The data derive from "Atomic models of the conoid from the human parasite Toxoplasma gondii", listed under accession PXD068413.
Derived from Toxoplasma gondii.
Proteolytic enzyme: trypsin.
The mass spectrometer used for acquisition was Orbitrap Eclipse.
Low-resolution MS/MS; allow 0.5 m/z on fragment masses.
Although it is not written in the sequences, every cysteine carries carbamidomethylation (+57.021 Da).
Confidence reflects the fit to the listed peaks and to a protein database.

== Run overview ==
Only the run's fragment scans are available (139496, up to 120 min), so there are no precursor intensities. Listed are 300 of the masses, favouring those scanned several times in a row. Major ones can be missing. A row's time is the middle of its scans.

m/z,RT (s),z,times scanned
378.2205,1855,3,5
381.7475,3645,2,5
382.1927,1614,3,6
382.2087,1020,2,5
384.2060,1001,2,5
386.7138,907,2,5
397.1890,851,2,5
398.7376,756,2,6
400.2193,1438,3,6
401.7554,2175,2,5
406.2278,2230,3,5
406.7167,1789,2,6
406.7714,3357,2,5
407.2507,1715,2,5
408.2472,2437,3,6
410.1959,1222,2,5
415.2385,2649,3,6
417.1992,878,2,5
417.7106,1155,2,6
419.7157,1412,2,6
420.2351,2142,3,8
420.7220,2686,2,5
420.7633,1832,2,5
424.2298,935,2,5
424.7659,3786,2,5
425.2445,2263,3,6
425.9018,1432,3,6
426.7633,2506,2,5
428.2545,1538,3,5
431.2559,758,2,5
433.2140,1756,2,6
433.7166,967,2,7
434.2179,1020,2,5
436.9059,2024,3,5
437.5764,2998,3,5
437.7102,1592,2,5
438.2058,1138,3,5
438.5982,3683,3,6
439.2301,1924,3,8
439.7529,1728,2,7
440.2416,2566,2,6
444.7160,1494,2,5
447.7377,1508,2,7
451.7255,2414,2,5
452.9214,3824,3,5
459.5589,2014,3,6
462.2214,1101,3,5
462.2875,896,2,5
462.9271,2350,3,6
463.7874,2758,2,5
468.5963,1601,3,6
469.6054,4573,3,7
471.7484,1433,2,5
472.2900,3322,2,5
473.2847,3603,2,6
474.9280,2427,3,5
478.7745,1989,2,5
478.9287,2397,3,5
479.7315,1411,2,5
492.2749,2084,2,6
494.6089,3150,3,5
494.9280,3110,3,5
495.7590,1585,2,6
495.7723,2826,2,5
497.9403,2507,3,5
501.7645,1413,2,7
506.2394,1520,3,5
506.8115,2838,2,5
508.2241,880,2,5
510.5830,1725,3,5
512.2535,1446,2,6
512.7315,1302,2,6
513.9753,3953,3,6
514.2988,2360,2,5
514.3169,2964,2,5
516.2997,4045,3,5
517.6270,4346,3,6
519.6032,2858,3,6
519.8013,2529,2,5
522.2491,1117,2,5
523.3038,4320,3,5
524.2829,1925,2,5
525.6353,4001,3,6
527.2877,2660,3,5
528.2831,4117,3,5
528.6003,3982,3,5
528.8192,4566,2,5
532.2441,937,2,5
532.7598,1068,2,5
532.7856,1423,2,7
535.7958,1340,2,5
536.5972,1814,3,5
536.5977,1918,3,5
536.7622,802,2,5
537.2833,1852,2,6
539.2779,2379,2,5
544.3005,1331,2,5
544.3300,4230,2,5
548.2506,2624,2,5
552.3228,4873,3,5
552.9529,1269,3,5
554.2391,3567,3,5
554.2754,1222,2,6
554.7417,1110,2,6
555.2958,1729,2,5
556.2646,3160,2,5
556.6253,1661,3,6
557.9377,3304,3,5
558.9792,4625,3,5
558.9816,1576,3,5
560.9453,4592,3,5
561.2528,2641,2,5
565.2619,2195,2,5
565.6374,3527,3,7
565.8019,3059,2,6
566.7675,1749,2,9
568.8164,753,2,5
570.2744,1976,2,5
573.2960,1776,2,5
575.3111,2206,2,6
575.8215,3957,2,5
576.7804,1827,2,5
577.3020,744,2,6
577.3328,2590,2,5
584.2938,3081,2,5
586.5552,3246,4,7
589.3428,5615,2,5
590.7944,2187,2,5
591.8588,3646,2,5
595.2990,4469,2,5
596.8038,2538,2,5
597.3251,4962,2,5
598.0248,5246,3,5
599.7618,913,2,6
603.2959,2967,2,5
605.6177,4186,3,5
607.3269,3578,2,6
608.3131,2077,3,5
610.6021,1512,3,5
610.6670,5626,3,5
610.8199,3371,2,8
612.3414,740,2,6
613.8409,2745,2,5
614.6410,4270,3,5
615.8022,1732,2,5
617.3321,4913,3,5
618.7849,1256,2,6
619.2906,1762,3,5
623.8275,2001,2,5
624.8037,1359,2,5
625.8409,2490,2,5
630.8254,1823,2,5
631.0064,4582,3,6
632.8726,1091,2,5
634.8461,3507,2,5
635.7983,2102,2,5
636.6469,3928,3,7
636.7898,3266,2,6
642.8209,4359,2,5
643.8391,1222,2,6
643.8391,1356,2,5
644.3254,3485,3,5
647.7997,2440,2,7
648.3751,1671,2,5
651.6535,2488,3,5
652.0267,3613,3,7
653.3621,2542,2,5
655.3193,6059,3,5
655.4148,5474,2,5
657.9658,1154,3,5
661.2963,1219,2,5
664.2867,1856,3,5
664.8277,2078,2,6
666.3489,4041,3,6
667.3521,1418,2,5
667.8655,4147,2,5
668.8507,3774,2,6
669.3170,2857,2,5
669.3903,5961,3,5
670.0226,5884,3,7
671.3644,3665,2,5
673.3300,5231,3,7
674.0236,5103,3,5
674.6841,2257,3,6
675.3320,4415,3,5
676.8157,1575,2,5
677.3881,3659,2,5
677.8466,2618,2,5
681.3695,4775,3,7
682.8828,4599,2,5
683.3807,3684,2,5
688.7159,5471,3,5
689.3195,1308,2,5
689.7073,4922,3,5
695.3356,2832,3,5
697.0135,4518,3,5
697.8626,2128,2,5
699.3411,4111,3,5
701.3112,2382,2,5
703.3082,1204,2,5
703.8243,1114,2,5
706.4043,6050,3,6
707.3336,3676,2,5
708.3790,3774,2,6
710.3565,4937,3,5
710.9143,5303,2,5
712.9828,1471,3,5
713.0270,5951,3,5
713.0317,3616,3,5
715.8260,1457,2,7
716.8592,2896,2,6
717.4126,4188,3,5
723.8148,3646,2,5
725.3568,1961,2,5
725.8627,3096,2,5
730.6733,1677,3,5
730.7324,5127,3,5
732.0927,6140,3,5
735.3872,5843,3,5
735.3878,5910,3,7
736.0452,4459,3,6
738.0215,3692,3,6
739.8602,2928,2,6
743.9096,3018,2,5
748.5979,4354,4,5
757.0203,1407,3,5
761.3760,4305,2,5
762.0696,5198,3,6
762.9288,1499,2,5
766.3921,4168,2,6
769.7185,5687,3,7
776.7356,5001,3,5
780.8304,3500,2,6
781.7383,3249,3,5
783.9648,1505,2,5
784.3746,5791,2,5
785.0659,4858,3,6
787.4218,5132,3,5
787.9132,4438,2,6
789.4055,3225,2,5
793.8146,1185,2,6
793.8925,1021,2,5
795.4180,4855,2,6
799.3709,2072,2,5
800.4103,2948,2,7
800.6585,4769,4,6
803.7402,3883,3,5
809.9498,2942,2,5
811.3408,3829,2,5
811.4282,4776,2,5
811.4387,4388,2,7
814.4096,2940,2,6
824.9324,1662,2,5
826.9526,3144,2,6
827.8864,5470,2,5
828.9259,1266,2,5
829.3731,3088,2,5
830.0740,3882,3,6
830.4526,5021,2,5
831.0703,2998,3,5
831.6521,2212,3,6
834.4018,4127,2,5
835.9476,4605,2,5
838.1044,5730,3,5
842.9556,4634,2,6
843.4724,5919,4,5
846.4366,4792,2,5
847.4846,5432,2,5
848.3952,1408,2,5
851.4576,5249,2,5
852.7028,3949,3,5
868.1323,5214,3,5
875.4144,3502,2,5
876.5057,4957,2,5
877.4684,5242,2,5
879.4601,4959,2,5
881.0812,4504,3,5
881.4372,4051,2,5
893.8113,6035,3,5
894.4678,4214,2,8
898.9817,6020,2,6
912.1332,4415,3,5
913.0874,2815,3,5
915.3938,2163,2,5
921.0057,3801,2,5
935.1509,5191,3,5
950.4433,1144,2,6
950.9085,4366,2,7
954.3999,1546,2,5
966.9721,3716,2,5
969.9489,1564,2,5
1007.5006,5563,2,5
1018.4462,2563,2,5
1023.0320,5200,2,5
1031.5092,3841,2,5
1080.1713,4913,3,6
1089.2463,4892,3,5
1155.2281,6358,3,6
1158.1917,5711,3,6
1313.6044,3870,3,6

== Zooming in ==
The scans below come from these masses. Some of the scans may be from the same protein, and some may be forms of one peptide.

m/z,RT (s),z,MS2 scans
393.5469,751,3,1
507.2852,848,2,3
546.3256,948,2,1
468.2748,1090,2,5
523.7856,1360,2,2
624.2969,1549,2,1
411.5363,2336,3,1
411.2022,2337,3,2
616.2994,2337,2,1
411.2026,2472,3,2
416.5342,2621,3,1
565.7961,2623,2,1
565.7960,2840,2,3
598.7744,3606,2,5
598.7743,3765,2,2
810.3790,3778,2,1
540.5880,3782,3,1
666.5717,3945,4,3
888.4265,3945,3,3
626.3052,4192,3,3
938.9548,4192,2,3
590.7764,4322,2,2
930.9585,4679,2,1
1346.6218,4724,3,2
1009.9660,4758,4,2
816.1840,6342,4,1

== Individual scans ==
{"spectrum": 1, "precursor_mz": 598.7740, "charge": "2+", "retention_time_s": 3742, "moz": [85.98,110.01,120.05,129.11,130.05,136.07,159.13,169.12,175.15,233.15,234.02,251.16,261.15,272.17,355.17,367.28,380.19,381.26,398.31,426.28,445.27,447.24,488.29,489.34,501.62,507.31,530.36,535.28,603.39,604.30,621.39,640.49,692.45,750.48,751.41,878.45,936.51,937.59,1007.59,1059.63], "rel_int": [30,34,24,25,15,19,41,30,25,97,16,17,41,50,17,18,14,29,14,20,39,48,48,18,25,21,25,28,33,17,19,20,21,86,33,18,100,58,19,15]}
Matched peaks: {"85.98": "imm L/I", "159.13": "imm W", "175.15": "y1", "233.15": "a2", "261.15": "b2", "272.17": "y2", "447.24": "b3", "488.29": "y4", "489.34": "y4 M+1", "603.39": "y5", "604.30": "y5 M+1", "750.48": "y6", "751.41": "y6 M+1", "936.51": "y7", "937.59": "y7 M+1"}
Top candidate: M[+15.9949]LWFDSEPR, probability 99%

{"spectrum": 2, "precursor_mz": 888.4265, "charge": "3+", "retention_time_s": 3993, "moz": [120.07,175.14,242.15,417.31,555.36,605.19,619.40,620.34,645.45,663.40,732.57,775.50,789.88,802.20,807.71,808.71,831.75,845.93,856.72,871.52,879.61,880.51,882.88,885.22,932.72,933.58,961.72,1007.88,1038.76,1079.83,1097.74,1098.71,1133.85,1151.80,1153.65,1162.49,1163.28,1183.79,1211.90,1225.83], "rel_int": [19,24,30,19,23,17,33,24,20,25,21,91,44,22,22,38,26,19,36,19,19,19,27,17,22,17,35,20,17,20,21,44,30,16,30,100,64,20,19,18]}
Matched peaks: {"175.14": "y1", "242.15": "b3", "417.31": "y3", "645.45": "y5", "831.75": "y6", "845.93": "y22+++", "879.61": "b10", "882.88": "p-H2O+++", "961.72": "y15++", "1097.74": "y8", "1133.85": "y19++", "1162.49": "y20++", "1211.90": "y21++", "1225.83": "y9"}
Top candidate: AGLVGGGTEHACNLTQHEWLDLER, probability 99%

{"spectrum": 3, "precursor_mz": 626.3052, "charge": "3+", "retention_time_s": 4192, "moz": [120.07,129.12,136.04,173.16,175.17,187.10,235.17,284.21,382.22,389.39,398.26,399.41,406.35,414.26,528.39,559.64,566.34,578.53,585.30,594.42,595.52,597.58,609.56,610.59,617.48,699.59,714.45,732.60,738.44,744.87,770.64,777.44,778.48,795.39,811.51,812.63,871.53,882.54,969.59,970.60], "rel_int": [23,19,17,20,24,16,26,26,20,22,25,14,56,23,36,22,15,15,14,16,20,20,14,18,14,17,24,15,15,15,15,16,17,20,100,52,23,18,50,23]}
Matched peaks: {"120.07": "imm F", "175.17": "y1", "235.17": "b2", "382.22": "b3", "406.35": "y7++", "414.26": "y4", "528.39": "y5", "566.34": "b5", "714.45": "y6", "732.60": "b13++", "777.44": "b7-H2O", "795.39": "b7", "811.51": "y7", "812.63": "y7 M+1", "882.54": "y8", "969.59": "y9", "970.60": "y9 M+1"}
Top candidate: SM[+15.9949]FPSQTLSAPWNAPAR, probability 99%

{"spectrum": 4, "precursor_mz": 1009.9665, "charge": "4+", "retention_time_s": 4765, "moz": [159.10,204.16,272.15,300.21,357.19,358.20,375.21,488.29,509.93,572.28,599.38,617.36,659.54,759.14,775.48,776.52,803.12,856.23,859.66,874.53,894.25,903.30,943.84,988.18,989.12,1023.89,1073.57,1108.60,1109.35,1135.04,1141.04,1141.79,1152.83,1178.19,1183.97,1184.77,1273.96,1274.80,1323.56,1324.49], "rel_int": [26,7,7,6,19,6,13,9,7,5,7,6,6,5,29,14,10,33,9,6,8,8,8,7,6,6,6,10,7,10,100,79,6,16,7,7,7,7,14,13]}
Matched peaks: {"159.10": "imm W", "204.16": "y2", "357.19": "b3-H2O", "358.20": "b3-H2O M+1", "375.21": "b3", "488.29": "b4", "599.38": "b5-H2O", "617.36": "b5", "759.14": "y14++", "775.48": "y7", "776.52": "y7 M+1", "874.53": "y8", "903.30": "b17++", "1023.89": "y19++", "1108.60": "y32+++"}
Top candidate: TSWLEPPQEVESGHGVAEGDDLSVAAAEYHVPETEDGK via the M+1 peak, probability 90%

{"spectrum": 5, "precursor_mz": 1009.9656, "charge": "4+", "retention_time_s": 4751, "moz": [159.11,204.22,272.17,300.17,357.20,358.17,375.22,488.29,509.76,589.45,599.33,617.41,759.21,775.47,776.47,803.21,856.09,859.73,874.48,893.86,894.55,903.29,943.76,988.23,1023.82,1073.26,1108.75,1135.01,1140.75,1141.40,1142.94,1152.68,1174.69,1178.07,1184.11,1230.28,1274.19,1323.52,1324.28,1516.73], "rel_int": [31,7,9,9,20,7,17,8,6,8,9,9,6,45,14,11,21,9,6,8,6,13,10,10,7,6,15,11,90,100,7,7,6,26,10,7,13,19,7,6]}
Matched peaks: {"159.11": "imm W", "204.22": "y2", "357.20": "b3-H2O", "375.22": "b3", "488.29": "b4", "589.45": "a5", "599.33": "b5-H2O", "617.41": "b5", "759.21": "y14++", "775.47": "y7", "776.47": "y7 M+1", "874.48": "y8", "903.29": "b17++", "1023.82": "y19++", "1140.75": "y33+++", "1142.94": "y22-H2O++", "1174.69": "y10", "1230.28": "y24++", "1323.52": "b26-NH3++", "1516.73": "y14"}
Top candidate: TSWLEPPQEVESGHGVAEGDDLSVAAAEYHVPETEDGK via the M+1 peak, probability 90%

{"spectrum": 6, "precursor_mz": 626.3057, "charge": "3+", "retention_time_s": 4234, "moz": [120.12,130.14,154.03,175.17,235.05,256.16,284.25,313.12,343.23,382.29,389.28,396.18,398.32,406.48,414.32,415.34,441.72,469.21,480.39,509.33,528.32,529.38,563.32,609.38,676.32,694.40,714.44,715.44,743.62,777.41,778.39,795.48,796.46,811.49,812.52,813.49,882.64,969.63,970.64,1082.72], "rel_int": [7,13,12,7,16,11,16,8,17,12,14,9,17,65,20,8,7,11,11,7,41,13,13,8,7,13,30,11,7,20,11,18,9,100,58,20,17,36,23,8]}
Same precursor as scan 3. The peaks in common include scan 3's y1, y4, y5, y6, y7, y7++, y8 and y9.
Matched peaks: {"120.12": "imm F", "175.17": "y1", "235.05": "b2", "343.23": "y3", "382.29": "b3", "398.32": "b7++", "406.48": "y7++", "414.32": "y4", "415.34": "y4 M+1", "441.72": "y8++", "528.32": "y5", "529.38": "y5 M+1", "676.32": "b6-H2O", "694.40": "b6", "714.44": "y6", "715.44": "y6 M+1", "777.41": "b7-H2O", "795.48": "b7", "796.46": "b7 M+1", "811.49": "y7", "812.52": "y7 M+1", "882.64": "y8", "969.63": "y9", "970.64": "y9 M+1", "1082.72": "y10"}
Top candidate: SM[+15.9949]FPSQTLSAPWNAPAR, probability 99%

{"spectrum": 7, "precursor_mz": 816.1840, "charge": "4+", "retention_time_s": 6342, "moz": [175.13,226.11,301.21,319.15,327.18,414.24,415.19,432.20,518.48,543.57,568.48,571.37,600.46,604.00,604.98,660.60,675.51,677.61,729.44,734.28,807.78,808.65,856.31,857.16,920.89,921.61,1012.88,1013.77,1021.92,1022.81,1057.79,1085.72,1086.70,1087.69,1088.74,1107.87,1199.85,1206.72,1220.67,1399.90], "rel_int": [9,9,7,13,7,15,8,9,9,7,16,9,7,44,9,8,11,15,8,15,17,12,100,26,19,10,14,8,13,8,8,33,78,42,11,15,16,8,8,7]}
Matched peaks: {"175.13": "y1", "571.37": "y14+++", "604.00": "y10++", "677.61": "y11++", "734.28": "y12++", "807.78": "y13++ or y20-H2O+++", "856.31": "y14++", "920.89": "y15++", "1107.87": "y18++", "1206.72": "y10"}
Top candidate: YTSSSLAIPQTSWEPFIFPNPPRPFLLR, probability 90%

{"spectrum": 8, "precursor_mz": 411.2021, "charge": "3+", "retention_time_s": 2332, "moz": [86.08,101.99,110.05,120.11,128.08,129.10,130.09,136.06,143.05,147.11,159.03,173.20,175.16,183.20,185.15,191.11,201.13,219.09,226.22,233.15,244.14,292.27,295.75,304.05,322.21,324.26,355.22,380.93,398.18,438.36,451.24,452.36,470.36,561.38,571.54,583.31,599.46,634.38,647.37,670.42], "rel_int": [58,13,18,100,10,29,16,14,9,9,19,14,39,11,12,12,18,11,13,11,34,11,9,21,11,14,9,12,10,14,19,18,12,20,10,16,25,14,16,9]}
Matched peaks: {"86.08": "imm L/I", "110.05": "imm H", "175.16": "y1", "226.22": "b3-H2O", "244.14": "b3", "295.75": "y4++", "322.21": "y2", "324.26": "y5++", "380.93": "y6++", "438.36": "y7++", "647.37": "y5"}
Top candidate: GSVLDIGHMM[+15.9949]R, probability 85%; or GSVLDIGHM[+15.9949]MR, probability 15%
Localization is not certain.

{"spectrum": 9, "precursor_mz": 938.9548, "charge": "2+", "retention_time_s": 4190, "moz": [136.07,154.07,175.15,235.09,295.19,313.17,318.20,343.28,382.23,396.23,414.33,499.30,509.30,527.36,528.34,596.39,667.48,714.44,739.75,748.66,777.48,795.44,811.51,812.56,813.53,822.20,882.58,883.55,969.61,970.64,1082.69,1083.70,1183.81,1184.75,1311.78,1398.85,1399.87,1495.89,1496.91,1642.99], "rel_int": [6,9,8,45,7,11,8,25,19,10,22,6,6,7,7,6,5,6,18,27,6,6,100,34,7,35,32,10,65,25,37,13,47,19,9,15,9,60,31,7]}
The same neutral mass as scan 6, in a different charge state. Recurring here: that scan's y3, y4, y5, y6, y7, y8, y9 and y10.
Matched peaks: {"175.15": "y1", "235.09": "b2", "343.28": "y3", "382.23": "b3", "396.23": "y4-H2O", "414.33": "y4", "528.34": "y5", "714.44": "y6", "739.75": "y14-H2O++", "748.66": "y14++", "777.48": "b7-H2O", "795.44": "b7", "811.51": "y7", "812.56": "y7 M+1", "822.20": "y15++", "882.58": "y8", "883.55": "y8 M+1", "969.61": "y9", "970.64": "y9 M+1", "1082.69": "y10", "1083.70": "y10 M+1", "1183.81": "y11", "1184.75": "y11 M+1", "1311.78": "y12", "1398.85": "y13", "1399.87": "y13 M+1", "1495.89": "y14", "1496.91": "y14 M+1", "1642.99": "y15"}
Top candidate: SM[+15.9949]FPSQTLSAPWNAPAR, probability 99%

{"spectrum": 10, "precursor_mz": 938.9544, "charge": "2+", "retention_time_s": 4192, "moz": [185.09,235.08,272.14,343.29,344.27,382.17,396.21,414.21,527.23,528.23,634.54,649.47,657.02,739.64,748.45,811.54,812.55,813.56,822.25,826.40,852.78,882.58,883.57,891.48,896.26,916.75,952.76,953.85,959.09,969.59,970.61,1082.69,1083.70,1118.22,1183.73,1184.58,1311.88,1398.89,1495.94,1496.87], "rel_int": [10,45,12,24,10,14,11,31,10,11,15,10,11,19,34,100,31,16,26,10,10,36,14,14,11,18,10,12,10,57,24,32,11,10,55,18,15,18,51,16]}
The same neutral mass as scan 3, at another charge and at about the same time. Shared peaks include scan 3's b2, b3, y4, y7, y8 and y9.
Matched peaks: {"235.08": "b2", "343.29": "y3", "382.17": "b3", "414.21": "y4", "739.64": "y14-H2O++", "748.45": "y14++", "811.54": "y7", "812.55": "y7 M+1", "822.25": "y15++", "882.58": "y8", "883.57": "y8 M+1", "891.48": "b8-NH3", "969.59": "y9", "970.61": "y9 M+1", "1082.69": "y10", "1083.70": "y10 M+1", "1183.73": "y11", "1184.58": "y11 M+1", "1311.88": "y12", "1398.89": "y13", "1495.94": "y14", "1496.87": "y14 M+1"}
Top candidate: SM[+15.9949]FPSQTLSAPWNAPAR, probability 99%

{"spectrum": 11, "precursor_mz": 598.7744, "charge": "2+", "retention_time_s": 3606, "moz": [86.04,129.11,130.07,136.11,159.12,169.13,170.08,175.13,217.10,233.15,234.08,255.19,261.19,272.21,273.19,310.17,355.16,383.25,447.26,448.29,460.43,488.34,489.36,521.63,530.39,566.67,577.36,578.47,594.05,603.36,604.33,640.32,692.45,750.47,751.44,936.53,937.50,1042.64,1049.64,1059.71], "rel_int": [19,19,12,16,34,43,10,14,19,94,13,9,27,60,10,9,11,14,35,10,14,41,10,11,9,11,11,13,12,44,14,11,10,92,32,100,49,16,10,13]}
Same precursor as scan 1, but 2 min earlier. The peaks in common include scan 1's b2, b3, y1, y2, y4, y5, y6 and y7.
Matched peaks: {"86.04": "imm L/I", "159.12": "imm W", "175.13": "y1", "233.15": "a2", "255.19": "y2-NH3", "261.19": "b2", "272.21": "y2", "383.25": "y3-H2O", "447.26": "b3", "448.29": "b3 M+1", "488.34": "y4", "489.36": "y4 M+1", "603.36": "y5", "604.33": "y5 M+1", "750.47": "y6", "751.44": "y6 M+1", "936.53": "y7", "937.50": "y7 M+1", "1049.64": "y8"}
Top candidate: M[+15.9949]LWFDSEPR, probability 99%

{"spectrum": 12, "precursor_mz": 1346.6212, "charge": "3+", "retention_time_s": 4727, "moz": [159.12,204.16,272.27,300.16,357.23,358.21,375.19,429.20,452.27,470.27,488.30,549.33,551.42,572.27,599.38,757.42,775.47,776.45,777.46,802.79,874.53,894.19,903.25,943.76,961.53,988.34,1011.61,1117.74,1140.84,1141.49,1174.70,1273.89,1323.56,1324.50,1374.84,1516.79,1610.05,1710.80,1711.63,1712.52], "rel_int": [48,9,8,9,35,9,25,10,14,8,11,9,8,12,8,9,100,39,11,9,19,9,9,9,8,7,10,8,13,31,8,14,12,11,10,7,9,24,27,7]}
Matched peaks: {"159.12": "imm W", "204.16": "y2", "357.23": "b3-H2O", "358.21": "b3-H2O M+1", "375.19": "b3", "488.30": "b4", "549.33": "y5", "599.38": "b5-H2O", "757.42": "y7-H2O", "775.47": "y7", "776.45": "y7 M+1", "874.53": "y8", "894.19": "b17-H2O++", "903.25": "b17++", "1011.61": "y9", "1140.84": "y33+++", "1174.70": "y10", "1374.84": "y12", "1516.79": "y14"}
Top candidate: TSWLEPPQEVESGHGVAEGDDLSVAAAEYHVPETEDGK via the M+2 peak, probability 90%

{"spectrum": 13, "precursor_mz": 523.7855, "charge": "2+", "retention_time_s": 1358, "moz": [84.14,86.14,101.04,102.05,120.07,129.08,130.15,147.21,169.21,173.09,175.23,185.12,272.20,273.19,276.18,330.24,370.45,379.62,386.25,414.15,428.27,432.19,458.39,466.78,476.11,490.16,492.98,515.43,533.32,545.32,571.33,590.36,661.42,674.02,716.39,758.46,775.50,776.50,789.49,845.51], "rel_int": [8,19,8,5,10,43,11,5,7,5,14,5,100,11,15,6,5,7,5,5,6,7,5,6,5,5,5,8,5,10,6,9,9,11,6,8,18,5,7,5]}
Matched peaks: {"120.07": "imm F", "173.09": "a2", "175.23": "y1", "272.20": "y2", "330.24": "b3-H2O", "545.32": "a5", "571.33": "y5", "758.46": "b7-NH3", "775.50": "b7", "776.50": "b7 M+1"}
Top candidate: LSFKPSDPR, probability 95%

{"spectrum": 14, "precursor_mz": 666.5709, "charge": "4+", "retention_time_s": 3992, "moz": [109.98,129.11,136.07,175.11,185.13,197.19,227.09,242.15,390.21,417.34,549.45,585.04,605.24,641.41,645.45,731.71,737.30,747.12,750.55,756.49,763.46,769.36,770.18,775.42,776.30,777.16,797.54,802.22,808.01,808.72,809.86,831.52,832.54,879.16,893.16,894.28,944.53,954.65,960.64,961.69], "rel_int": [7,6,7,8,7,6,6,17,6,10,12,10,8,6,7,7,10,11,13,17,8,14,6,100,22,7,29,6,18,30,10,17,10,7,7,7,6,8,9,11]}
The same neutral mass as scan 2, at another charge and at about the same time. Shared peaks include scan 2's b3, y1, y3, y5, y6 and y15++.
Matched peaks: {"109.98": "imm H", "129.11": "b2", "175.11": "y1", "242.15": "b3", "417.34": "y3", "549.45": "y8++", "645.45": "y5", "737.30": "y18+++", "756.49": "y19+++", "831.52": "y6", "832.54": "y6 M+1", "893.16": "y14++", "960.64": "y7", "961.69": "y15++"}
Top candidate: AGLVGGGTEHACNLTQHEWLDLER, probability 99%

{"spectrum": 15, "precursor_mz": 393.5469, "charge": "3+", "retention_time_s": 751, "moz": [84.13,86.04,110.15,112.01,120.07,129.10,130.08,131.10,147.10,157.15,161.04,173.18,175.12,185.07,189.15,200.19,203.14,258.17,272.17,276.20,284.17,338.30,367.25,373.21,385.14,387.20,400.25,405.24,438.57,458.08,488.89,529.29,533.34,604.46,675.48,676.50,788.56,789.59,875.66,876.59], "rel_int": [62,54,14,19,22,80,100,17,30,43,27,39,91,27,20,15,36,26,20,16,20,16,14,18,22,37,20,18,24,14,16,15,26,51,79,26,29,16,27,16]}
Matched peaks: {"86.04": "imm L/I", "129.10": "y1-H2O", "147.10": "y1", "175.12": "a2", "203.14": "b2", "276.20": "y2", "338.30": "y6++", "373.21": "b4-H2O", "405.24": "y3", "438.57": "y8++", "488.89": "y9++", "533.34": "y4", "604.46": "y5", "675.48": "y6", "676.50": "y6 M+1", "788.56": "y7", "789.59": "y7 M+1", "875.66": "y8", "876.59": "y8 M+1"}
Top candidate: TTTSLAAKEEK, probability 99%

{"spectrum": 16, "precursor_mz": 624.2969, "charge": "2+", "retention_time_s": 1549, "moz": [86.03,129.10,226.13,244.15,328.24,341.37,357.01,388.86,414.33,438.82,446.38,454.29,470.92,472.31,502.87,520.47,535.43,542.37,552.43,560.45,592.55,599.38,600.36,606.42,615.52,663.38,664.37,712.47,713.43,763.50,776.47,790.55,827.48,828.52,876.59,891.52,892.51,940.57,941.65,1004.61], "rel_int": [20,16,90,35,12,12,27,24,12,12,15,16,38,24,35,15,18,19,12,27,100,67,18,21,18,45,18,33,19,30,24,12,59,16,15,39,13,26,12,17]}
Against scan 8, this peptide measures about 15.99 Da heavier. The peaks in common include that scan's b3. Shifted by that mass, divided by the ion's charge: that scan's y5 to 663.38, y6++ to 388.86, y7++ to 446.38.
Matched peaks: {"226.13": "b3-H2O", "244.15": "b3", "388.86": "y6++", "446.38": "y7++", "454.29": "b5-H2O", "472.31": "b5", "502.87": "y8++", "552.43": "y9++", "606.42": "y4", "615.52": "p-H2O++", "663.38": "y5", "664.37": "y5 M+1", "776.47": "y6", "891.52": "y7", "892.51": "y7 M+1", "1004.61": "y8"}
Top candidate: GSVLDIGHM[+15.9949]M[+15.9949]R, probability 99%

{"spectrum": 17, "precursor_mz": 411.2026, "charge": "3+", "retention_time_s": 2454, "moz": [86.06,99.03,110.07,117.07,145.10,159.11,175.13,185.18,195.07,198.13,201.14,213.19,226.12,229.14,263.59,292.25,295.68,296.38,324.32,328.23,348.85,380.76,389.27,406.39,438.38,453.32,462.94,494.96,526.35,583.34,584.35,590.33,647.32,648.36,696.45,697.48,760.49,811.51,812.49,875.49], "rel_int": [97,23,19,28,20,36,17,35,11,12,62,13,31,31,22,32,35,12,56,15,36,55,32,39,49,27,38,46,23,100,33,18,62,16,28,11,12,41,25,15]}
Same precursor as scan 8, but 2 min later. A modification may sit on another residue here, which would move the fragments between the two sites. Shared peaks include that scan's y1, y4++, y5, y5++, y6++ and y7++.
Matched peaks: {"86.06": "imm L/I", "110.07": "imm H", "117.07": "a2", "145.10": "b2", "175.13": "y1", "226.12": "b3-H2O", "295.68": "y4++", "324.32": "y5++", "380.76": "y6++", "438.38": "y7++", "453.32": "y3", "494.96": "y8++", "590.33": "y4", "647.32": "y5", "648.36": "y5 M+1", "760.49": "y6", "875.49": "y7"}
Top candidate: GSVLDIGHM[+15.9949]MR, probability 50%; or GSVLDIGHMM[+15.9949]R, probability 45%
Localization is not certain.

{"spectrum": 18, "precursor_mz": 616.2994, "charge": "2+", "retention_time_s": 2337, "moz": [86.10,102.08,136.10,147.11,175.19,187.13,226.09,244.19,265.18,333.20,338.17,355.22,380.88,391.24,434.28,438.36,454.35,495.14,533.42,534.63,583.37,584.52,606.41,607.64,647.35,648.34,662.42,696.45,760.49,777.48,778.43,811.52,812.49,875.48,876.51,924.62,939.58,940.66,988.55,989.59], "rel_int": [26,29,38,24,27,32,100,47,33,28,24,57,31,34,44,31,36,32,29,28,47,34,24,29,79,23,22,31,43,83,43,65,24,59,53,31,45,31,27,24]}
Same neutral mass as scan 8, at another charge and at about the same time. A modification may sit on another residue here, which would move the fragments between the two sites. Shared peaks include that scan's b3, y1, y5, y6++ and y7++.
Matched peaks: {"86.10": "imm L/I", "175.19": "y1", "244.19": "b3", "380.88": "y6++", "438.36": "y7++", "454.35": "b5-H2O", "495.14": "y8++", "607.64": "p-H2O++", "647.35": "y5", "648.34": "y5 M+1", "760.49": "y6", "875.48": "y7", "988.55": "y8"}
Top candidate: GSVLDIGHM[+15.9949]MR, probability 65%; or GSVLDIGHMM[+15.9949]R, probability 35%
Localization is not certain.

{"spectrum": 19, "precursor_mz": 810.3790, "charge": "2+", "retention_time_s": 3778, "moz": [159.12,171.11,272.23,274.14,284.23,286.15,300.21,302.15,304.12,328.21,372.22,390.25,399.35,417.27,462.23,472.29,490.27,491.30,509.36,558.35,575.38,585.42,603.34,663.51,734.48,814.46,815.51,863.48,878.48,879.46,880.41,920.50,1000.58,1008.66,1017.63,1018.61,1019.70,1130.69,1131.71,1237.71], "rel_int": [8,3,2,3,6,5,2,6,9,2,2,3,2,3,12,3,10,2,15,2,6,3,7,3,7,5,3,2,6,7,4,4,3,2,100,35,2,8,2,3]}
Matched peaks: {"159.12": "imm W", "171.11": "b2-H2O", "286.15": "b3-H2O", "304.12": "b3", "372.22": "y3-H2O", "390.25": "y3", "462.23": "a4", "472.29": "b4-H2O", "490.27": "b4", "491.30": "b4 M+1", "509.36": "y9++", "575.38": "a5", "585.42": "b5-H2O", "603.34": "b5", "663.51": "y5", "734.48": "y6", "863.48": "y7", "920.50": "y8", "1000.58": "y9-NH3", "1017.63": "y9", "1018.61": "y9 M+1", "1130.69": "y10", "1131.71": "y10 M+1"}
Top candidate: STDWLPGEACISQR, probability 99%

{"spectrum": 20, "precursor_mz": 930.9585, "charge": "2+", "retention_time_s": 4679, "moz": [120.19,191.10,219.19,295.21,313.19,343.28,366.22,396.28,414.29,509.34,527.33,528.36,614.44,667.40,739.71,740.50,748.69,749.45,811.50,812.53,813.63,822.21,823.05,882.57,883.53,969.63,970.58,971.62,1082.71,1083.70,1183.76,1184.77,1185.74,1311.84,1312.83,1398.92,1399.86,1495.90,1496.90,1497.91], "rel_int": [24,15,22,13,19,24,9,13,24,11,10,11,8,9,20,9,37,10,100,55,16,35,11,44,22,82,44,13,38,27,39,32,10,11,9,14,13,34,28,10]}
Against scan 3, the neutral mass is about 15.99 Da lighter. The peaks in common include that scan's y4, y5, y7, y8 and y9. Shifted by that mass: scan 3's b2 to 219.19, b3 to 366.22.
Matched peaks: {"120.19": "imm F", "191.10": "a2", "219.19": "b2", "343.28": "y3", "366.22": "b3", "396.28": "y4-H2O", "414.29": "y4", "528.36": "y5", "739.71": "y14-H2O++", "748.69": "y14++", "811.50": "y7", "812.53": "y7 M+1", "822.21": "y15++", "882.57": "y8", "883.53": "y8 M+1", "969.63": "y9", "970.58": "y9 M+1", "1082.71": "y10", "1083.70": "y10 M+1", "1183.76": "y11", "1184.77": "y11 M+1", "1311.84": "y12", "1312.83": "y12 M+1", "1398.92": "y13", "1399.86": "y13 M+1", "1495.90": "y14", "1496.90": "y14 M+1"}
Top candidate: SMFPSQTLSAPWNAPAR, probability 99%

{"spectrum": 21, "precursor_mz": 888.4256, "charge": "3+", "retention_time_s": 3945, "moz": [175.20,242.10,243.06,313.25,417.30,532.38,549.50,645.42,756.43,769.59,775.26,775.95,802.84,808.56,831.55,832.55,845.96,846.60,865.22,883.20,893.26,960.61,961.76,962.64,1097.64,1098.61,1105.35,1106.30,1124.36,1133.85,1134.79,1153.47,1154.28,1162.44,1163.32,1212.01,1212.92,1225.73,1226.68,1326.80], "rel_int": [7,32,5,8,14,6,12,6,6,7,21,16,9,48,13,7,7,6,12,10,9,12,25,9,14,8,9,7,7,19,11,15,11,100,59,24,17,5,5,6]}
The same neutral mass as scan 14, at another charge. Shared peaks include that scan's y3, y5, y6, y7, y8++, y14++, y15++ and y19+++.
Matched peaks: {"175.20": "y1", "242.10": "b3", "313.25": "a4", "417.30": "y3", "532.38": "y4", "549.50": "y8++", "645.42": "y5", "756.43": "y19+++", "775.26": "y20+++ or b16-H2O++", "831.55": "y6", "832.55": "y6 M+1", "845.96": "y22+++", "865.22": "y23+++", "893.26": "y14++", "960.61": "y7", "961.76": "y15++", "1097.64": "y8", "1098.61": "y8 M+1", "1105.35": "y18++", "1124.36": "b21++", "1133.85": "y19++", "1162.44": "y20++", "1212.01": "y21++", "1225.73": "y9", "1326.80": "y10"}
Top candidate: AGLVGGGTEHACNLTQHEWLDLER, probability 99%

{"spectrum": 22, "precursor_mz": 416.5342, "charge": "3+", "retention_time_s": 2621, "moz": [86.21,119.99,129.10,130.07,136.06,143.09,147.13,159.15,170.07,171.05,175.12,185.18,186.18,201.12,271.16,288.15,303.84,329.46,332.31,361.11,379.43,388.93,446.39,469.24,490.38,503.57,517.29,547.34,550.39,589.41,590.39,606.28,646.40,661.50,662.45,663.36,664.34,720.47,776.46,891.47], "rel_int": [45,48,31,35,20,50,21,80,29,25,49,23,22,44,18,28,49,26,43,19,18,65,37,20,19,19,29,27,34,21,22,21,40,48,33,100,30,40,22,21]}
Same neutral mass as scan 16, at another charge, but 18 min later. The peaks in common include that scan's y4, y5, y6, y6++, y7 and y7++.
Matched peaks: {"86.21": "imm L/I", "175.12": "y1", "303.84": "y4++", "332.31": "y5++", "388.93": "y6++", "446.39": "y7++", "469.24": "y3", "606.28": "y4", "663.36": "y5", "664.34": "y5 M+1", "776.46": "y6", "891.47": "y7"}
Top candidate: GSVLDIGHM[+15.9949]M[+15.9949]R, probability 99%

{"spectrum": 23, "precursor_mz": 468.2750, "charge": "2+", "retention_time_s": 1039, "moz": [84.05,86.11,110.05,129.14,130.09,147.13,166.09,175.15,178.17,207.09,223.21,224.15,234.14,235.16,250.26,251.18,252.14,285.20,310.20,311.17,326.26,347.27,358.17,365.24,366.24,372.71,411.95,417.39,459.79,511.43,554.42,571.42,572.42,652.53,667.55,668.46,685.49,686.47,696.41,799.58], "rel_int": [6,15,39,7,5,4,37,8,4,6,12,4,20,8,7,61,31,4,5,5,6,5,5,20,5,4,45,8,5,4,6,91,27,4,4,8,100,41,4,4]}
Matched peaks: {"110.05": "imm H", "175.15": "y1", "223.21": "a2", "234.14": "b2-NH3", "251.18": "b2", "347.27": "b3-H2O", "358.17": "y3-NH3", "365.24": "b3", "366.24": "b3 M+1", "411.95": "y7++", "554.42": "y5-NH3", "571.42": "y5", "572.42": "y5 M+1", "667.55": "y6-H2O", "668.46": "y6-NH3", "685.49": "y6", "686.47": "y6 M+1"}
Top candidate: IHNPVLSR, probability 99%

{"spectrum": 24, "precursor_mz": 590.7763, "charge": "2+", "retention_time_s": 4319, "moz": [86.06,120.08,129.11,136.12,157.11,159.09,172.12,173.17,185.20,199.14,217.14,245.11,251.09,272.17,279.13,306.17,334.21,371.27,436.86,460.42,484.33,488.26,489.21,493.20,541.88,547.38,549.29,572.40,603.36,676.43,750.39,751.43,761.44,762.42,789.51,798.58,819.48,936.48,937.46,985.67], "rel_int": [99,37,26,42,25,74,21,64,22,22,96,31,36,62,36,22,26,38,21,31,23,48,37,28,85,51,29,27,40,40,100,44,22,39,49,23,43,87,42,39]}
Against scan 1, the neutral mass is about 16.00 Da lighter. Recurring here: scan 1's y2, y4, y5, y6 and y7. Moved by the same mass: that scan's b2 to 245.11.
Matched peaks: {"86.06": "imm L/I", "120.08": "imm F", "157.11": "y1-H2O", "159.09": "imm W", "217.14": "a2", "245.11": "b2", "272.17": "y2", "488.26": "y4", "603.36": "y5", "750.39": "y6", "751.43": "y6 M+1", "936.48": "y7", "937.46": "y7 M+1"}
Top candidate: MLWFDSEPR, probability 99%

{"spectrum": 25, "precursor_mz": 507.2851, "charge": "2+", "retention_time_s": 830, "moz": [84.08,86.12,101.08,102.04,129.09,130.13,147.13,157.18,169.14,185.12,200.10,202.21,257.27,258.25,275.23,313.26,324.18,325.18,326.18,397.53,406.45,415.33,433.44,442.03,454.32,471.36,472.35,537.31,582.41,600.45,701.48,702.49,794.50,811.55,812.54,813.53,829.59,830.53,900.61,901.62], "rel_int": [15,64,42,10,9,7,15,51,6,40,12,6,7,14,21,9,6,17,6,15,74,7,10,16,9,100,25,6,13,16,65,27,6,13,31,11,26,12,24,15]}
Matched peaks: {"129.09": "y1-H2O", "147.13": "y1", "157.18": "a2", "185.12": "b2", "257.27": "y2-H2O", "258.25": "y2-NH3", "275.23": "y2", "313.26": "b3", "406.45": "y7-H2O++", "415.33": "y7++", "442.03": "y8-H2O++", "454.32": "y4-NH3", "471.36": "y4", "472.35": "y4 M+1", "582.41": "y5-H2O", "600.45": "y5", "701.48": "y6", "702.49": "y6 M+1", "811.55": "y7-H2O", "829.59": "y7", "830.53": "y7 M+1", "900.61": "y8", "901.62": "y8 M+1"}
Top candidate: LAQTEPVQK, probability 99%

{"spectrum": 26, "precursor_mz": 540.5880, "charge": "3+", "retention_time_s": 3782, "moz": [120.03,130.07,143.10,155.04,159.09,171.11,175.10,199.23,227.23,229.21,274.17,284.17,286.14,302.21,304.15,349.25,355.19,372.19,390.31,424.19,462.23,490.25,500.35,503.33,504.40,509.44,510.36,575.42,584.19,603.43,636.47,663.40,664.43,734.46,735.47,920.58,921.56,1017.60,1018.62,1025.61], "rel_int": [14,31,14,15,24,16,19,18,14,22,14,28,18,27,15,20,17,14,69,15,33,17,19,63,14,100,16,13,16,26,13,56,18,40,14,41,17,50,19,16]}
The same neutral mass as scan 19, in a different charge state and at about the same time. Shared peaks include scan 19's b4, b5, y3, y5, y6, y8, y9 and y9++.
Matched peaks: {"159.09": "imm W", "171.11": "b2-H2O", "175.10": "y1", "286.14": "b3-H2O or y2-NH3", "304.15": "b3", "372.19": "y3-H2O", "390.31": "y3", "490.25": "b4", "500.35": "y9-H2O++", "503.33": "y4", "504.40": "y4 M+1", "509.44": "y9++", "575.42": "a5", "603.43": "b5", "663.40": "y5", "664.43": "y5 M+1", "734.46": "y6", "735.47": "y6 M+1", "920.58": "y8", "921.56": "y8 M+1", "1017.60": "y9", "1018.62": "y9 M+1"}
Top candidate: STDWLPGEACISQR, probability 99%

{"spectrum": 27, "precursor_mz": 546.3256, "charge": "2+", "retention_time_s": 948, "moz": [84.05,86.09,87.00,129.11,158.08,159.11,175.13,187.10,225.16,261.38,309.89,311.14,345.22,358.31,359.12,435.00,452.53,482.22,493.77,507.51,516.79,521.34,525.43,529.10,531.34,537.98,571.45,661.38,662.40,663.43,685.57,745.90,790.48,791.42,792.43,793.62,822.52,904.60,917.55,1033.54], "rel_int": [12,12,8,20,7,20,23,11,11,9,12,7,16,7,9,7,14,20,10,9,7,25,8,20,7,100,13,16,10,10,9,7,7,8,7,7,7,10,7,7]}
Against scan 23, the neutral mass is about 156.10 Da heavier. The peaks in common include that scan's y1, y5 and y6. Shifted by that mass: that scan's b3 to 521.34 (b4 here).
Matched peaks: {"86.09": "imm L/I", "129.11": "a1", "158.08": "y1-NH3", "175.13": "y1", "261.38": "b4++", "309.89": "b5++", "358.31": "y3-NH3", "521.34": "b4", "571.45": "y5", "685.57": "y6", "822.52": "y7"}
Top candidate: RIHNPVLSR, probability 99%

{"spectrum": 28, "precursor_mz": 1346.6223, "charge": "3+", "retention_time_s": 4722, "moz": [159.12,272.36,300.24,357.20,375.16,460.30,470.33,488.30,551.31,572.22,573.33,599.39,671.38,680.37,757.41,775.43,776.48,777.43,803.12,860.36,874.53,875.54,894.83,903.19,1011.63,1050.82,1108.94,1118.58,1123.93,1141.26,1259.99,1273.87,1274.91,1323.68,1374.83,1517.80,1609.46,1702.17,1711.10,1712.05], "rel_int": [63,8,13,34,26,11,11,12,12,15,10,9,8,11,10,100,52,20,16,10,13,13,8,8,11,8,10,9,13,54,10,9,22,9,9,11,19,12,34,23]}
Matched peaks: {"159.12": "imm W", "357.20": "b3-H2O", "375.16": "b3", "460.30": "a4", "470.33": "b4-H2O", "488.30": "b4", "599.39": "b5-H2O", "757.41": "y7-H2O", "775.43": "y7", "776.48": "y7 M+1", "874.53": "y8", "903.19": "b17++", "1011.63": "y9", "1374.83": "y12"}
Top candidate: TSWLEPPQEVESGHGVAEGDDLSVAAAEYHVPETEDGK via the M+2 peak, probability 60%; or another sequence or form, probability 40%

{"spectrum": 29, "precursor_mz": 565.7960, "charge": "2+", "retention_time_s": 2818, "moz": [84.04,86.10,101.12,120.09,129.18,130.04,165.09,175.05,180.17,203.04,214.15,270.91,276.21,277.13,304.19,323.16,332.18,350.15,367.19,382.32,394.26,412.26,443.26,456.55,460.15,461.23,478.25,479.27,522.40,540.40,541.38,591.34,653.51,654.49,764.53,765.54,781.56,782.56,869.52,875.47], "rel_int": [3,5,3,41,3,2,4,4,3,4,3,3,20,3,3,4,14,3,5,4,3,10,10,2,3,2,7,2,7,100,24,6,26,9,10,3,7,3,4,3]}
Matched peaks: {"86.10": "imm L/I", "120.09": "imm F", "129.18": "y1-H2O", "175.05": "a2", "203.04": "b2", "270.91": "y6++", "332.18": "b3-H2O", "350.15": "b3", "443.26": "y5", "460.15": "b4-H2O", "478.25": "b4", "479.27": "b4 M+1", "522.40": "y6-H2O", "540.40": "y6", "541.38": "y6 M+1", "591.34": "b5", "653.51": "y7", "654.49": "y7 M+1", "764.53": "y8-NH3", "765.54": "y8-NH3 M+1", "781.56": "y8", "782.56": "y8 M+1"}
Top candidate: DSFQLPPGAAK, probability 99%

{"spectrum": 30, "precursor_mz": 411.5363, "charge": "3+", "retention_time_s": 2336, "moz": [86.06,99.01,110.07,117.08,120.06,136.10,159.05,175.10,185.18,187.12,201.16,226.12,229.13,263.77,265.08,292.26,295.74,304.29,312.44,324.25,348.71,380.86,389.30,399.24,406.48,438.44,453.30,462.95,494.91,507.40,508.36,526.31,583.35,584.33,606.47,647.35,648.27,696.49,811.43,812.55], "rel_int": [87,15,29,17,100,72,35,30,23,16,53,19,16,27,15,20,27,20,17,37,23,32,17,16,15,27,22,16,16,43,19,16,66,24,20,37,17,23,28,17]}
Matched peaks: {"86.06": "imm L/I", "110.07": "imm H", "117.08": "a2", "175.10": "y1", "226.12": "b3-H2O", "295.74": "y4++", "324.25": "y5++", "380.86": "y6++", "438.44": "y7++", "453.30": "y3", "494.91": "y8++", "647.35": "y5", "648.27": "y5 M+1"}
Top candidate: GSVLDIGHM[+15.9949]MR via the M+1 peak, probability 55%; or GSVLDIGHMM[+15.9949]R via the M+1 peak, probability 45%
Localization is not certain.

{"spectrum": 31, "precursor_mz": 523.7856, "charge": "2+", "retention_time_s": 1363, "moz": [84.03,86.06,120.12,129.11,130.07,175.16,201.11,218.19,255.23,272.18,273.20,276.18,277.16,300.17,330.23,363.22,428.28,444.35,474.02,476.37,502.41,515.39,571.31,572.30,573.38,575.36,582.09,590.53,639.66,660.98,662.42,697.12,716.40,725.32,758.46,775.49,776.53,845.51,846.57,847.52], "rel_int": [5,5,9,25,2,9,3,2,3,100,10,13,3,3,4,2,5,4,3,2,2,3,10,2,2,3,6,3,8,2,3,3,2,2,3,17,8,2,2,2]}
Same precursor as scan 13 and at about the same time. The peaks in common include that scan's b7, y1, y2 and y5.
Matched peaks: {"120.12": "imm F", "175.16": "y1", "201.11": "b2", "255.23": "y2-NH3", "272.18": "y2", "330.23": "b3-H2O", "476.37": "b4", "571.31": "y5", "572.30": "y5 M+1", "573.38": "b5", "758.46": "b7-NH3", "775.49": "b7", "776.53": "b7 M+1"}
Top candidate: LSFKPSDPR, probability 99%

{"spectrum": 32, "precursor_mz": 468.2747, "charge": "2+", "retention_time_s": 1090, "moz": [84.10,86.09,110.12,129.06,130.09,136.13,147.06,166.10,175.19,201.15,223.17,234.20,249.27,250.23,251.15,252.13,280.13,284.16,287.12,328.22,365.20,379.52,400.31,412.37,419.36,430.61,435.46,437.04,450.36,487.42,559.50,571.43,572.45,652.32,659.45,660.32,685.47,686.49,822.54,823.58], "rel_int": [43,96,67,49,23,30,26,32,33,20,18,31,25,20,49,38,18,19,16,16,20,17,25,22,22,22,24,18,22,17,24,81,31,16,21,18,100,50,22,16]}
The same precursor as scan 23. Recurring here: that scan's b2, b3, y1, y5 and y6.
Matched peaks: {"110.12": "imm H", "175.19": "y1", "223.17": "a2", "251.15": "b2", "365.20": "b3", "571.43": "y5", "572.45": "y5 M+1", "685.47": "y6", "686.49": "y6 M+1", "822.54": "y7"}
Top candidate: IHNPVLSR, probability 95%

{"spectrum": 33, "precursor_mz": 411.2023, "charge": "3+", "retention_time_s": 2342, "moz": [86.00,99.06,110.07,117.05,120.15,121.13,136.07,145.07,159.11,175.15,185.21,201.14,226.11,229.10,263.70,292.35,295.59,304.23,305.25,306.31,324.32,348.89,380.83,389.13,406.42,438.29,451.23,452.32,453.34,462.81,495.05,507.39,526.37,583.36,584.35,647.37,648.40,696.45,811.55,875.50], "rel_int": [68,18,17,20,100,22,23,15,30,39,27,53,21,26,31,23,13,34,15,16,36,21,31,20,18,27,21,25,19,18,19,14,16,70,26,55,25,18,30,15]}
The same precursor as scan 8 and at about the same time. A modification may sit on another residue here, which would move the fragments between the two sites. The peaks in common include that scan's y1, y4++, y5, y5++, y6++ and y7++.
Matched peaks: {"86.00": "imm L/I", "110.07": "imm H", "117.05": "a2", "145.07": "b2", "175.15": "y1", "226.11": "b3-H2O", "295.59": "y4++", "306.31": "y2", "324.32": "y5++", "380.83": "y6++", "438.29": "y7++", "495.05": "y8++", "647.37": "y5", "648.40": "y5 M+1", "875.50": "y7"}
Top candidate: GSVLDIGHM[+15.9949]MR, probability 80%; or GSVLDIGHMM[+15.9949]R, probability 15%
Localization is not certain.

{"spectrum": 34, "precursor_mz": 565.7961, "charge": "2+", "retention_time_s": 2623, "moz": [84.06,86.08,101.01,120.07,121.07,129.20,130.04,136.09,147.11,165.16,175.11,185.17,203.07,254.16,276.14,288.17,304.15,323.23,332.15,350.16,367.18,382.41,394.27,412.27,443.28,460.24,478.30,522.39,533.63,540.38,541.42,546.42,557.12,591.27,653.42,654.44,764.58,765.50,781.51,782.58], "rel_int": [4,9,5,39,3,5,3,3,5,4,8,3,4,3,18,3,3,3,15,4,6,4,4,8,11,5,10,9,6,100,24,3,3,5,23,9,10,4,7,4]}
The same precursor as scan 29, but 3 min earlier. Recurring here: that scan's b2, b3, b4, b5, y5, y6, y7 and y8.
Matched peaks: {"86.08": "imm L/I", "120.07": "imm F", "129.20": "y1-H2O", "147.11": "y1", "175.11": "a2", "185.17": "b2-H2O", "203.07": "b2", "332.15": "b3-H2O", "350.16": "b3", "443.28": "y5", "460.24": "b4-H2O", "478.30": "b4", "540.38": "y6", "541.42": "y6 M+1", "591.27": "b5", "653.42": "y7", "654.44": "y7 M+1", "781.51": "y8", "782.58": "y8 M+1"}
Top candidate: DSFQLPPGAAK, probability 99%

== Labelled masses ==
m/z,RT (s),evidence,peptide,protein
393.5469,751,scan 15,TTTSLAAKEEK,Uncharacterized protein (A0A125YPZ5)
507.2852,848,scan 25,LAQTEPVQK,Uncharacterized protein (A0A125YPZ5)
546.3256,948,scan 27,RIHNPVLSR,Uncharacterized protein (A0A125YPZ5)
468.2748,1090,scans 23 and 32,IHNPVLSR,Uncharacterized protein (A0A125YPZ5)
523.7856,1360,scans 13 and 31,LSFKPSDPR,Uncharacterized protein (A0A125YPZ5)
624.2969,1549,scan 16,GSVLDIGHM[+15.9949]M[+15.9949]R,Uncharacterized protein (A0A125YPZ5)
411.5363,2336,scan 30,GSVLDIGHM[+15.9949]MR via the M+1 peak (site uncertain),Uncharacterized protein (A0A125YPZ5)
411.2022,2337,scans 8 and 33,GSVLDIGHMM[+15.9949]R (site uncertain),Uncharacterized protein (A0A125YPZ5)
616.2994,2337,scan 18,GSVLDIGHM[+15.9949]MR (site uncertain),Uncharacterized protein (A0A125YPZ5)
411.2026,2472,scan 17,GSVLDIGHM[+15.9949]MR (site uncertain),Uncharacterized protein (A0A125YPZ5)
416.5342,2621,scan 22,GSVLDIGHM[+15.9949]M[+15.9949]R,Uncharacterized protein (A0A125YPZ5)
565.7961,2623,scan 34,DSFQLPPGAAK,Uncharacterized protein (A0A125YPZ5)
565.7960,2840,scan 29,DSFQLPPGAAK,Uncharacterized protein (A0A125YPZ5)
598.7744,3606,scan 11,M[+15.9949]LWFDSEPR,Uncharacterized protein (A0A125YPZ5)
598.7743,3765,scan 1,M[+15.9949]LWFDSEPR,Uncharacterized protein (A0A125YPZ5)
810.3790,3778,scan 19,STDWLPGEACISQR,Uncharacterized protein (A0A125YPZ5)
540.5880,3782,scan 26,STDWLPGEACISQR,Uncharacterized protein (A0A125YPZ5)
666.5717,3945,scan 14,AGLVGGGTEHACNLTQHEWLDLER,Uncharacterized protein (A0A125YPZ5)
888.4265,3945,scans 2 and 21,AGLVGGGTEHACNLTQHEWLDLER,Uncharacterized protein (A0A125YPZ5)
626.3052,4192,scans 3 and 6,SM[+15.9949]FPSQTLSAPWNAPAR,Uncharacterized protein (A0A125YPZ5)
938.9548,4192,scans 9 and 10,SM[+15.9949]FPSQTLSAPWNAPAR,Uncharacterized protein (A0A125YPZ5)
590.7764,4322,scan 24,MLWFDSEPR,Uncharacterized protein (A0A125YPZ5)
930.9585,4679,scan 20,SMFPSQTLSAPWNAPAR,Uncharacterized protein (A0A125YPZ5)
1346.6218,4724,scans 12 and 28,TSWLEPPQEVESGHGVAEGDDLSVAAAEYHVPETEDGK via the M+2 peak,Uncharacterized protein (A0A125YPZ5)
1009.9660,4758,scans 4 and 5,TSWLEPPQEVESGHGVAEGDDLSVAAAEYHVPETEDGK via the M+1 peak,Uncharacterized protein (A0A125YPZ5)
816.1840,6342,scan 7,YTSSSLAIPQTSWEPFIFPNPPRPFLLR,Uncharacterized protein (A0A125YPZ5)

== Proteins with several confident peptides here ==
- Scans 1, 2, 3, 4, 5, 6, 7, 8, 9, 10, 11, 12, 13, 14, 15, 16, 17, 18, 19, 20, 21, 22, 23, 24, 25, 26, 27, 29, 30, 31, 32, 33 and 34: 13 peptides of Uncharacterized protein (TGME49_245640, A0A125YPZ5). These scans cover residues 87-97, 127-143, 179-187, 190-236, 246-254, 283-335, 354-386 and 403-413 of its 416 residues. Scan 28 may belong here too.